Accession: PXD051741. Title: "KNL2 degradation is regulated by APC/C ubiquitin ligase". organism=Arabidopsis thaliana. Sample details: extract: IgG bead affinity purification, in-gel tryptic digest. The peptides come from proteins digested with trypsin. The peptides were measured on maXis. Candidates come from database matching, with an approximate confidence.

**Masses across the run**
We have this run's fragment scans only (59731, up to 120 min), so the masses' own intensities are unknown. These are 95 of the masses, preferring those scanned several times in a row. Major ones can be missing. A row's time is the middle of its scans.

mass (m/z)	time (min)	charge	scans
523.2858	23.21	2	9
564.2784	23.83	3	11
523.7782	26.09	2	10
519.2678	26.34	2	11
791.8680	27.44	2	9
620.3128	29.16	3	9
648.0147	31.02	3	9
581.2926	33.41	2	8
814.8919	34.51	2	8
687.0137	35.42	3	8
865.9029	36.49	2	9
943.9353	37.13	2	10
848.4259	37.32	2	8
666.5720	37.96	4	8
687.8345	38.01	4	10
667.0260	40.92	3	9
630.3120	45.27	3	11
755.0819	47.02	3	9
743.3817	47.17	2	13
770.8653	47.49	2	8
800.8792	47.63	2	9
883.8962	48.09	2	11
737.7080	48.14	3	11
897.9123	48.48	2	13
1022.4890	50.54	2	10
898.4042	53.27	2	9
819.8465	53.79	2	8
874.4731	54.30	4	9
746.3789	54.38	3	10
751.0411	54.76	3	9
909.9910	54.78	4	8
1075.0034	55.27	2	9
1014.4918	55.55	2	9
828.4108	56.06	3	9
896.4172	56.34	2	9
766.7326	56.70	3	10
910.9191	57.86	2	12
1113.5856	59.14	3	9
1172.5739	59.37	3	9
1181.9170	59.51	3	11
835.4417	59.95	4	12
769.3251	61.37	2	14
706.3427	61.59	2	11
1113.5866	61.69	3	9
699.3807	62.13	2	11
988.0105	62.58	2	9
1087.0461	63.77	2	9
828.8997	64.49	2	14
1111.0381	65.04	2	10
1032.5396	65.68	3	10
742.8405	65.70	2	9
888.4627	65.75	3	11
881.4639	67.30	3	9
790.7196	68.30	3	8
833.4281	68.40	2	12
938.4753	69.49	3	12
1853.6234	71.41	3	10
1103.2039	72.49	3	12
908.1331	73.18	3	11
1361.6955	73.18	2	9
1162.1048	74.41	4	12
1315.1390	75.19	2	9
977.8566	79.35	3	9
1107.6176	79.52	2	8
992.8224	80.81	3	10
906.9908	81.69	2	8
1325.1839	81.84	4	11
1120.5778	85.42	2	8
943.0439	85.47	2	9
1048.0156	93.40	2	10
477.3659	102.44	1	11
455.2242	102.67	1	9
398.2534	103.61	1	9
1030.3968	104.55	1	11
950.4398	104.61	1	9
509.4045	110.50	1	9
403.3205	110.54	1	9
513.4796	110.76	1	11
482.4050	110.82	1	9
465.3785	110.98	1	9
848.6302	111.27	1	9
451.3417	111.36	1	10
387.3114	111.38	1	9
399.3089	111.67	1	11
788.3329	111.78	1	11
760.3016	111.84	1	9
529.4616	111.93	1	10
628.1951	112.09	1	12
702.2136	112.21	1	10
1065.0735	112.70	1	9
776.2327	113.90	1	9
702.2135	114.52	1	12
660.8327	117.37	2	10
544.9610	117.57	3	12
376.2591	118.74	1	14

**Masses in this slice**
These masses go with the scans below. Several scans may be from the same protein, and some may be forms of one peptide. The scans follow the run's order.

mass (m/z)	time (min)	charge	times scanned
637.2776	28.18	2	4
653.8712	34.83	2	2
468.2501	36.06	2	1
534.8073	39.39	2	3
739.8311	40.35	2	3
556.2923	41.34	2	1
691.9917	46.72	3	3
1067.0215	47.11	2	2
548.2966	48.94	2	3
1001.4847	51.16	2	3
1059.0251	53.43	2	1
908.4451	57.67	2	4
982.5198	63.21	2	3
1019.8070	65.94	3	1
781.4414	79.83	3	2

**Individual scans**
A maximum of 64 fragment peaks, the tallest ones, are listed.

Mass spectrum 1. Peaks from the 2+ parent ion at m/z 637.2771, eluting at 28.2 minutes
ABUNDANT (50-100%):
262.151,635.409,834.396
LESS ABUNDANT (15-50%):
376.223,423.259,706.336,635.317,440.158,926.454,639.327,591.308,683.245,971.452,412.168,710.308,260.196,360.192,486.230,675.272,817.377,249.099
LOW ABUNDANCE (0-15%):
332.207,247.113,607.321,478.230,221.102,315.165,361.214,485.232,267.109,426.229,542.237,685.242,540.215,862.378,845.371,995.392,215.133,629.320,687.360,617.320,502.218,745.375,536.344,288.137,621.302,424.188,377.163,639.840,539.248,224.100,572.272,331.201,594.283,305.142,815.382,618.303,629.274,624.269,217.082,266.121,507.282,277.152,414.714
First choice: [+42.0106]-MEHQDLTDSR
Assignment confidence: very strong, 99%
From: MA3 DOMAIN-CONTAINING TRANSLATION REGULATORY FACTOR 2 (MRF2, O80548)
Peak assignments:
262.15 → y2
412.17 → a3
440.16 → b3
478.23 → y4
486.23 → y8^2+
542.24 → y9-17^2+
591.31 → y5
683.25 → b5
706.34 → y6
834.40 → y7
971.45 → y8

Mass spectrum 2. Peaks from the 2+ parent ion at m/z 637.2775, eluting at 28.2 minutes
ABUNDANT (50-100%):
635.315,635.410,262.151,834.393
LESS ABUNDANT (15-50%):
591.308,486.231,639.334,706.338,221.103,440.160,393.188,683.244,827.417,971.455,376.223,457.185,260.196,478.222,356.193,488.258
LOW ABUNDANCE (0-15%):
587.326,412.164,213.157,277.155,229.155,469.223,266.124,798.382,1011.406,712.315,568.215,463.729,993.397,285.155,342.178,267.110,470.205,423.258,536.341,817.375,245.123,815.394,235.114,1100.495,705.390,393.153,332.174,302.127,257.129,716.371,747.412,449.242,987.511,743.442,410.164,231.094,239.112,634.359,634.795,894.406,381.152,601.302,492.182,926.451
The same precursor as scan 1 and at about the same time. The peaks in common include that scan's b5, y2, y4, y5, y6, y7, y8 and y8^2+.
First choice: [+42.0106]-MEHQDLTDSR
Assignment confidence: very strong, 99%
From: MA3 DOMAIN-CONTAINING TRANSLATION REGULATORY FACTOR 2 (MRF2, O80548)
Peak assignments:
245.12 → y2-17
262.15 → y2
381.15 → int HQD
412.16 → a3
440.16 → b3
478.22 → y4
486.23 → y8^2+
568.22 → b4
591.31 → y5
683.24 → b5
706.34 → y6
817.38 → y7-17
834.39 → y7
971.46 → y8
1100.50 → y9

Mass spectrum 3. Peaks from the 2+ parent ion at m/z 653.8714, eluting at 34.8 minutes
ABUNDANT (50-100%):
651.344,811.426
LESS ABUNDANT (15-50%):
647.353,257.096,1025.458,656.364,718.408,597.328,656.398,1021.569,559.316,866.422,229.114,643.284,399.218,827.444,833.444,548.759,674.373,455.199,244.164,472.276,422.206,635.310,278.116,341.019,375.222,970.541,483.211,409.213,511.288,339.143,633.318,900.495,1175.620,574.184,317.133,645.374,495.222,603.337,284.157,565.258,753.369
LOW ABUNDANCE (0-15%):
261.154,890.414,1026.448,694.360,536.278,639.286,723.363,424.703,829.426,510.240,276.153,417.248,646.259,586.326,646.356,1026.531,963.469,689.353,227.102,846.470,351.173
First choice: LATPLHAEVVEK
Assignment confidence: very strong, 99%
From: MA3 DOMAIN-CONTAINING TRANSLATION REGULATORY FACTOR 2 (MRF2, O80548)
Peak assignments:
276.15 → y2
375.22 → y3
511.29 → y9^2+
597.33 → y11^2+
603.34 → y5
647.35 → int PLHAEV
656.36 → y6-18
674.37 → y6
811.43 → y7
833.44 → b8
1021.57 → y9
1175.62 → y11-18

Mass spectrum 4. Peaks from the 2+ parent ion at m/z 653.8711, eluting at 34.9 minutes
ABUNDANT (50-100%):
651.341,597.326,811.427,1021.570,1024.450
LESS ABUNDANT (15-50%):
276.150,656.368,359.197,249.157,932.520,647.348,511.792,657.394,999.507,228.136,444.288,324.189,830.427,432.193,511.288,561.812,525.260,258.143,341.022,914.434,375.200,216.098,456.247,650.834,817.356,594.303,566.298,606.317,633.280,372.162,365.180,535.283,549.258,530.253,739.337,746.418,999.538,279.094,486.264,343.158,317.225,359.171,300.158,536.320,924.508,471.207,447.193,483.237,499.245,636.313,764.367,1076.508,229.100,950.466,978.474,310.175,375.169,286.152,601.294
The same precursor as scan 3 and at about the same time. The peaks in common include scan 3's y2, y7, y9, y9^2+ and y11^2+.
First choice: LATPLHAEVVEK
Assignment confidence: very strong, 99%
From: MA3 DOMAIN-CONTAINING TRANSLATION REGULATORY FACTOR 2 (MRF2, O80548)
Peak assignments:
258.14 → y2-18
276.15 → y2
511.29 → y9^2+
511.79 → y9^2+ isotope
561.81 → y10^2+
597.33 → y11^2+
647.35 → int PLHAEV
656.37 → y6-18
811.43 → y7
924.51 → y8
932.52 → b9
1021.57 → y9

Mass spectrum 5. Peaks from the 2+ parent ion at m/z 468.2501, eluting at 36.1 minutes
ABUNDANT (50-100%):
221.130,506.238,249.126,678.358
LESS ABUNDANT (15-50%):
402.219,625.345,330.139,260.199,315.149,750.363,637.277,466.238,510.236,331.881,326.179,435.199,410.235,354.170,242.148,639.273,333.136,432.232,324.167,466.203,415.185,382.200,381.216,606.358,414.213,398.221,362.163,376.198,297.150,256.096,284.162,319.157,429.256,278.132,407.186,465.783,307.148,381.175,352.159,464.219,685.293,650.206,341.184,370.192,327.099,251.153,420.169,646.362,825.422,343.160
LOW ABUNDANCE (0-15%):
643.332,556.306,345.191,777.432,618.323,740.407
First choice: ALIMAMER selected as M+1
Assignment confidence: moderate, 75%
Not ruled out: another sequence or form (very weak, 25%)
From: MA3 DOMAIN-CONTAINING TRANSLATION REGULATORY FACTOR 2 (MRF2, O80548), if the peptide is right
Peak assignments:
429.26 → b4
432.23 → y7^2+
435.20 → y3
506.24 → y4
637.28 → y5
750.36 → y6

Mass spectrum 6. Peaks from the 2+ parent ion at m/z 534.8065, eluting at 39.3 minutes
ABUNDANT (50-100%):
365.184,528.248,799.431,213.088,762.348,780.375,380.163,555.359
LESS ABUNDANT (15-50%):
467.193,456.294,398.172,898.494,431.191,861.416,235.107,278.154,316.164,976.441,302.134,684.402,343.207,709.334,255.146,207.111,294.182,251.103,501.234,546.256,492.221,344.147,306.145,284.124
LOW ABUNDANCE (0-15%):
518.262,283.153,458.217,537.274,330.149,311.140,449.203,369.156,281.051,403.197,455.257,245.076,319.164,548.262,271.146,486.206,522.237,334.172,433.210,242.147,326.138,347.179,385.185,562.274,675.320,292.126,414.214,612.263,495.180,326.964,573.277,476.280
First choice: AVVDEVLAPR
Assignment confidence: very strong, 99%
From: MA3 DOMAIN-CONTAINING TRANSLATION REGULATORY FACTOR 2 (MRF2, O80548)
Peak assignments:
255.15 → y2-17
343.21 → y3
456.29 → y4
555.36 → y5
684.40 → y6
799.43 → y7
898.49 → y8

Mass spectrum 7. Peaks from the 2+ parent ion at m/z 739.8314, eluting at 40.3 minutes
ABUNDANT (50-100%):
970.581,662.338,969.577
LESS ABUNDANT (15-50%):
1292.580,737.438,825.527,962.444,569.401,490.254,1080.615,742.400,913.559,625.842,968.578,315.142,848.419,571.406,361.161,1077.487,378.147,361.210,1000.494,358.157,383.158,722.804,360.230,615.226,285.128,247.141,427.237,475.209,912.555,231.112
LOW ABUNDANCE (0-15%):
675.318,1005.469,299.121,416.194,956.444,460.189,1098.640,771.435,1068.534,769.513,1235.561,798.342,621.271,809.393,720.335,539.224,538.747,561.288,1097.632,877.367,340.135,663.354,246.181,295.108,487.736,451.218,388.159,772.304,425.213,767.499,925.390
First choice: WGGTDNWTAEDVK
Assignment confidence: very strong, 99%
From: MA3 DOMAIN-CONTAINING TRANSLATION REGULATORY FACTOR 2 (MRF2, O80548)
Peak assignments:
246.18 → y2
361.21 → y3
416.19 → y7-17^2+
490.25 → y4
561.29 → y5
662.34 → y6
848.42 → y7
1077.49 → y9
1235.56 → y11
1292.58 → y12

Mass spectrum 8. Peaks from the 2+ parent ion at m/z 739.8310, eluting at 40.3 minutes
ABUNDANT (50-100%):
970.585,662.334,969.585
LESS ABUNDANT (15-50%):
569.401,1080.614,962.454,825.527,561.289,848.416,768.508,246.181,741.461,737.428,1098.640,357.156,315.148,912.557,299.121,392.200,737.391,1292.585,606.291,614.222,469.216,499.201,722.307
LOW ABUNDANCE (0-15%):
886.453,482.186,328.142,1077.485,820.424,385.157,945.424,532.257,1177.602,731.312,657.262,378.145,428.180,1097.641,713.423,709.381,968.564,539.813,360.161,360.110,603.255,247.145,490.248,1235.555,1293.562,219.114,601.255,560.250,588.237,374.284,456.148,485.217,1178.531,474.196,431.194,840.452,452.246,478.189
Same precursor as scan 7 and at about the same time. The peaks in common include that scan's y2, y4, y5, y6, y7, y9, y11 and y12.
First choice: WGGTDNWTAEDVK
Assignment confidence: very strong, 99%
From: MA3 DOMAIN-CONTAINING TRANSLATION REGULATORY FACTOR 2 (MRF2, O80548)
Peak assignments:
246.18 → y2
490.25 → y4
499.20 → b5-18
561.29 → y5
614.22 → b6-17
662.33 → y6
731.31 → precursor-17^2+
848.42 → y7
945.42 → y8-17
962.45 → y8
1077.49 → y9
1178.53 → y10
1235.56 → y11
1292.59 → y12

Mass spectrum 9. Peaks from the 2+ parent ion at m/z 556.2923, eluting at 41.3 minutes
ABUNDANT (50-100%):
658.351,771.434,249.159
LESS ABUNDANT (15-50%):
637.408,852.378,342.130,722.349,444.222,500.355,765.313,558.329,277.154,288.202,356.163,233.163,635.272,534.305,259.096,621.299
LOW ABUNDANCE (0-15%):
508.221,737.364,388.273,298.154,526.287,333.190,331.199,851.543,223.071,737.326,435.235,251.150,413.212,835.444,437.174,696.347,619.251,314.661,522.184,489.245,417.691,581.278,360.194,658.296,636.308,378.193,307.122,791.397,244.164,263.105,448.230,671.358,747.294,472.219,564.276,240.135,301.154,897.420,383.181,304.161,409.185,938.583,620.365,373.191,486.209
First choice: YLITLAM[+15.9949]DR
Assignment confidence: very strong, 98%
From: MA3 DOMAIN-CONTAINING TRANSLATION REGULATORY FACTOR 2 (MRF2, O80548)
Peak assignments:
249.16 → a2
277.15 → b2
437.17 → y3
444.22 → y4-64
508.22 → y4
621.30 → y5
658.35 → y6-64
722.35 → y6
771.43 → y7-64
835.44 → y7

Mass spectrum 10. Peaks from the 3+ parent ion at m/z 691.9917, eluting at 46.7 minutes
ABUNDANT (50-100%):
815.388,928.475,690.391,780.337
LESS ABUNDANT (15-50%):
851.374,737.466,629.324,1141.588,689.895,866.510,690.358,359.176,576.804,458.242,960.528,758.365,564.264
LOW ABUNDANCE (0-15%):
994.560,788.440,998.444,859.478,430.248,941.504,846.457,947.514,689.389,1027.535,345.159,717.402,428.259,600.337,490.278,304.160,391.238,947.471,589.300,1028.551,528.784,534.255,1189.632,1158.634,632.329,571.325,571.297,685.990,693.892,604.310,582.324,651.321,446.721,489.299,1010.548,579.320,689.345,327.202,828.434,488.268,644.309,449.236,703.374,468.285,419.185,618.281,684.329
First choice: GKLEGFLDESFASEDSQSK
Assignment confidence: strong, 90%
From: MA3 DOMAIN-CONTAINING TRANSLATION REGULATORY FACTOR 2 (MRF2, O80548)
Peak assignments:
449.24 → y4
564.26 → y5
685.99 → precursor-18^3+
780.34 → y7
851.37 → y8
998.44 → y9

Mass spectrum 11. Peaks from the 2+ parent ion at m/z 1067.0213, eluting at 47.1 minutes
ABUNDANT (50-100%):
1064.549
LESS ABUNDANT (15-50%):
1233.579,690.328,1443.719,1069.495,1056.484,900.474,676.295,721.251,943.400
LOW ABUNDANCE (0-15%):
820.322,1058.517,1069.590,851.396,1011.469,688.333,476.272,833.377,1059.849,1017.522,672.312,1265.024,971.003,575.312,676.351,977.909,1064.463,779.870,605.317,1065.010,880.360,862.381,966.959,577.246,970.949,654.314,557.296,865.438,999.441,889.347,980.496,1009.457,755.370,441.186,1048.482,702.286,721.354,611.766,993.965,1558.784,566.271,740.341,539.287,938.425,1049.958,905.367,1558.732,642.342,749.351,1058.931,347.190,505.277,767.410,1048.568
First choice: ISSSSLDPLPQANM[+15.9949]AEDLTK
Assignment confidence: strong, 90%
From: MA3 DOMAIN-CONTAINING TRANSLATION REGULATORY FACTOR 2 (MRF2, O80548)
Peak assignments:
476.27 → y4
557.30 → b6-18
575.31 → b6
605.32 → y5
672.31 → b7-18
676.35 → y6
690.33 → b7
779.87 → y14^2+
900.47 → b9
966.96 → y18^2+
1058.52 → precursor-17^2+
1233.58 → y11
1443.72 → y13
1558.73 → y14

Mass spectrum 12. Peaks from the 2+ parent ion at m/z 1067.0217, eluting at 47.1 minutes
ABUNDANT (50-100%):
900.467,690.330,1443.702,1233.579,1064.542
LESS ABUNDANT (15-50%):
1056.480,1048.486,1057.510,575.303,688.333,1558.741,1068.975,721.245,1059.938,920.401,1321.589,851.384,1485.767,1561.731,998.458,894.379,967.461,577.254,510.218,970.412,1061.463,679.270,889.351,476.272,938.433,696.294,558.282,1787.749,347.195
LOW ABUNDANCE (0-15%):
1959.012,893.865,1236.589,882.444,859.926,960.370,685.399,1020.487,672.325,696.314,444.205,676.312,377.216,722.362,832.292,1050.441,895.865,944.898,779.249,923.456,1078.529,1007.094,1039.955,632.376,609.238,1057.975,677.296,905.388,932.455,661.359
The same precursor as scan 11 and at about the same time. The peaks in common include that scan's b6, b7, b9, y4, y11, y13 and y14.
First choice: ISSSSLDPLPQANM[+15.9949]AEDLTK
Assignment confidence: strong, 90%
From: MA3 DOMAIN-CONTAINING TRANSLATION REGULATORY FACTOR 2 (MRF2, O80548)
Peak assignments:
444.21 → b5-18
476.27 → y4
575.30 → b6
672.33 → b7-18
690.33 → b7
722.36 → y13^2+
900.47 → b9
920.40 → y8-17
923.46 → y17^2+
1233.58 → y11
1443.70 → y13
1558.74 → y14

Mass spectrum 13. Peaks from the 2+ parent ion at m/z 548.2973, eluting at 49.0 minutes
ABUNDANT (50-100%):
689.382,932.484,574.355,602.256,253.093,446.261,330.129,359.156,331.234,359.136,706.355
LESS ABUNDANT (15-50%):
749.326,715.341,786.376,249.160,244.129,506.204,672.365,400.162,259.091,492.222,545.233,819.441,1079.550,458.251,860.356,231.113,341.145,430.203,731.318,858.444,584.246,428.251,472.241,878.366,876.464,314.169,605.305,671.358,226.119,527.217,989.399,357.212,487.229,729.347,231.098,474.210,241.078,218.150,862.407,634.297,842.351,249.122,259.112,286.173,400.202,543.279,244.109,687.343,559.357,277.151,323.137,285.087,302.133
Relative to scan 9, this peptide measures about 15.99 Da lighter. Shared peaks include that scan's b2. Moved by the same mass: scan 9's y4 to 492.22, y5 to 605.31, y6 to 706.36, y7 to 819.44.
First choice: YLITLAMDR
Assignment confidence: strong, 90%
From: MA3 DOMAIN-CONTAINING TRANSLATION REGULATORY FACTOR 2 (MRF2, O80548)
Peak assignments:
249.16 → a2
277.15 → b2
458.25 → y8-17^2+
474.21 → y4-18
492.22 → y4
605.31 → y5
706.36 → y6
819.44 → y7

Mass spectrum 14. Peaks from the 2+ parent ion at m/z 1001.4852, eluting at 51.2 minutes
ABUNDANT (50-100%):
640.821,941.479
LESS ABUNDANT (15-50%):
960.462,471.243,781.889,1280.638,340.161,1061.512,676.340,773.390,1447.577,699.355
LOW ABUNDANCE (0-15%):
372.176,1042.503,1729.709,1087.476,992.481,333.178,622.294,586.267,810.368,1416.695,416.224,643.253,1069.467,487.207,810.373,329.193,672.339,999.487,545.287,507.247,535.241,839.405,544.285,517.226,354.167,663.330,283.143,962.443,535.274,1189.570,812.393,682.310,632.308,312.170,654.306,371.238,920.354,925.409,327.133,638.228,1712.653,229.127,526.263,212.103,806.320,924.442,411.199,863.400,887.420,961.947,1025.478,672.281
First choice: DLEEVLNQTPEAGSSVGEK
Assignment confidence: very strong, 99%
From: MA3 DOMAIN-CONTAINING TRANSLATION REGULATORY FACTOR 2 (MRF2, O80548)
Peak assignments:
333.18 → y3
354.17 → int LEE-18
372.18 → int LEE
471.24 → int LEEV
487.21 → b4
586.27 → b5
663.33 → y7
699.36 → b6
863.40 → y9
887.42 → y17^2+
924.44 → b8-17
960.46 → y10
992.48 → precursor-18^2+
1025.48 → b9-17
1042.50 → b9
1061.51 → y11
1189.57 → y12
1416.70 → y14

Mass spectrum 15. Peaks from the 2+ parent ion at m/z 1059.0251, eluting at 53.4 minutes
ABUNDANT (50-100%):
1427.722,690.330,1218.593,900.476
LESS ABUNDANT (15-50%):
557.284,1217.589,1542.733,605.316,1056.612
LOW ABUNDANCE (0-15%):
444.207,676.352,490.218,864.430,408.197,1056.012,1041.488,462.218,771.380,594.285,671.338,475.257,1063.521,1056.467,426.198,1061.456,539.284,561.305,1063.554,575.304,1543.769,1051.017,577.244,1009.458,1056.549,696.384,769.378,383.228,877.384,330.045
Against scan 11, this peptide measures about 15.99 Da lighter. Recurring here: scan 11's b6, b7, b9, y5 and y6. Moved by the same mass: that scan's y11 to 1217.59, y13 to 1427.72, y14 to 1542.73.
First choice: ISSSSLDPLPQANMAEDLTK
Assignment confidence: strong, 90%
From: MA3 DOMAIN-CONTAINING TRANSLATION REGULATORY FACTOR 2 (MRF2, O80548)
Peak assignments:
444.21 → b5-18
462.22 → b5
575.30 → b6
605.32 → y5
676.35 → y6
690.33 → b7
769.38 → b8-18
900.48 → b9
1217.59 → y11
1427.72 → y13
1542.73 → y14

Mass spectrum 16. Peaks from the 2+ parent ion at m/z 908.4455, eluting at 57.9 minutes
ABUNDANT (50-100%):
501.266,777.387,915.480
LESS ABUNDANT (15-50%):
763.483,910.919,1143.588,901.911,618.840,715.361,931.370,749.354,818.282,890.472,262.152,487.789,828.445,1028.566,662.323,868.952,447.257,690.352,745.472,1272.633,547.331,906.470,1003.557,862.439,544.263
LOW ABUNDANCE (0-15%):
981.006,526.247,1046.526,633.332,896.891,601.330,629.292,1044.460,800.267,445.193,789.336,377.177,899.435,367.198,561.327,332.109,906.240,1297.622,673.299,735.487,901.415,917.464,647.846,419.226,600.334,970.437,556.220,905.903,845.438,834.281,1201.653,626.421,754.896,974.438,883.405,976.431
First choice: VDESLEDLSLDVPDAAK
Assignment confidence: very strong, 99%
From: MA3 DOMAIN-CONTAINING TRANSLATION REGULATORY FACTOR 2 (MRF2, O80548)
Peak assignments:
332.11 → int DES
445.19 → int DESL
501.27 → y5
526.25 → b5-18
544.26 → b5
600.33 → y6
673.30 → b6
715.36 → y7
828.45 → y8
883.41 → b8-18
899.44 → precursor-18^2+
901.42 → b8
915.48 → y9
970.44 → b9-18
1028.57 → y10
1143.59 → y11
1272.63 → y12
1297.62 → b12-18

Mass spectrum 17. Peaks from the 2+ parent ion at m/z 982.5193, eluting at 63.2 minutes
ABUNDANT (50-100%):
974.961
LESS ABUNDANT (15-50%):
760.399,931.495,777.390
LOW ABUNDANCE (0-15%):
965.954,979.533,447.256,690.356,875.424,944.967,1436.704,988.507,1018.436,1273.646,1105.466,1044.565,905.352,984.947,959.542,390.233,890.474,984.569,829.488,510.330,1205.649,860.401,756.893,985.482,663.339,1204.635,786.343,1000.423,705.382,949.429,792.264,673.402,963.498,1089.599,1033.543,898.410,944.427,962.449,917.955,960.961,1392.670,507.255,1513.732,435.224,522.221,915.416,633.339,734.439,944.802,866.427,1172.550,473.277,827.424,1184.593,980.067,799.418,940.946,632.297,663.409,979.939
First choice: LLSTLYADVIDPPEVYR
Assignment confidence: strong, 85%
Not ruled out: another sequence or form (very weak, 15%)
From: MA3 DOMAIN-CONTAINING TRANSLATION REGULATORY FACTOR 2 (MRF2, O80548)
Peak assignments:
510.33 → b5-18
663.34 → y5
673.40 → b6-18
760.40 → y6
875.42 → y7
988.51 → y8
1089.60 → b10
1184.59 → y10-18
1204.64 → b11
1273.65 → y11
1436.70 → y12

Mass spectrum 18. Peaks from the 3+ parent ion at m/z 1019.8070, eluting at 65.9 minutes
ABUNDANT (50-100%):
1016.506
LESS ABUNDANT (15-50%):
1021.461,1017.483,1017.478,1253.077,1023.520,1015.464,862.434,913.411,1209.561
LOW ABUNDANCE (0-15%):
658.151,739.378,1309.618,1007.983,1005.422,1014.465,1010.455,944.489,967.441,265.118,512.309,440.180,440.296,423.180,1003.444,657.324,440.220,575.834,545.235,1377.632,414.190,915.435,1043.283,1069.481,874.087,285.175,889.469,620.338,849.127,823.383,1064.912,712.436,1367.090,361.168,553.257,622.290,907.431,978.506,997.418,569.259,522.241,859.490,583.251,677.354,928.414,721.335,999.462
First choice: EYFLSGDTSEVVHC[+57.0215]LDTELNASSSQLR
Assignment confidence: strong, 90%
From: MA3 DOMAIN-CONTAINING TRANSLATION REGULATORY FACTOR 2 (MRF2, O80548)
Peak assignments:
265.12 → a2
440.18 → b3
622.29 → b5-18
677.35 → y6
862.43 → y8
915.44 → y16^2+
1209.56 → y22^2+
1253.08 → y23^2+
1309.62 → y24^2+

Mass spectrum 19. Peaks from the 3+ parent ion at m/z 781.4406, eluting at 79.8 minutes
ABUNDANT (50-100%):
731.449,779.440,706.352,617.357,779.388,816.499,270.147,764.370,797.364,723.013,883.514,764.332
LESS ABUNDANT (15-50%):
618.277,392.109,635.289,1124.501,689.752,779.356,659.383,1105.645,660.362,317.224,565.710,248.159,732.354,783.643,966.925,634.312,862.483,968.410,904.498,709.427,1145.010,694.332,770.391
First choice: no reliable match

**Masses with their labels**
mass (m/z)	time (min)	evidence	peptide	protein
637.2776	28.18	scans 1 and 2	[+42.0106]-MEHQDLTDSR	MRF2
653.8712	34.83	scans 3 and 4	LATPLHAEVVEK	MRF2
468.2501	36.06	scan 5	ALIMAMER selected as M+1 (uncertain)	MRF2, if the peptide is right
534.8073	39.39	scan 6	AVVDEVLAPR	MRF2
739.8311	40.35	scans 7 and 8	WGGTDNWTAEDVK	MRF2
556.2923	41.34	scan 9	YLITLAM[+15.9949]DR	MRF2
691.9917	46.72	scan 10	GKLEGFLDESFASEDSQSK	MRF2
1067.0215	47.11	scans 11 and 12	ISSSSLDPLPQANM[+15.9949]AEDLTK	MRF2
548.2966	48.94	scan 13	YLITLAMDR	MRF2
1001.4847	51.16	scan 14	DLEEVLNQTPEAGSSVGEK	MRF2
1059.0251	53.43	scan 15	ISSSSLDPLPQANMAEDLTK	MRF2
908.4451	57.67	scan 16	VDESLEDLSLDVPDAAK	MRF2
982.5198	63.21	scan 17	LLSTLYADVIDPPEVYR	MRF2
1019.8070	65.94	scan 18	EYFLSGDTSEVVHC[+57.0215]LDTELNASSSQLR	MRF2
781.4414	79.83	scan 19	unlabelled	-

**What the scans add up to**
- Scans 1, 2, 3, 4, 6, 7, 8, 9, 10, 11, 12, 13, 14, 15, 16, 17 and 18: 11 peptides of MA3 DOMAIN-CONTAINING TRANSLATION REGULATORY FACTOR 2 (MRF2, O80548). These scans cover residues 1-10, 21-40, 149-165, 231-242, 244-256, 400-426, 432-440, 494-522, 640-656 and 665-683 of its 693 residues. Scan 5 may belong here too.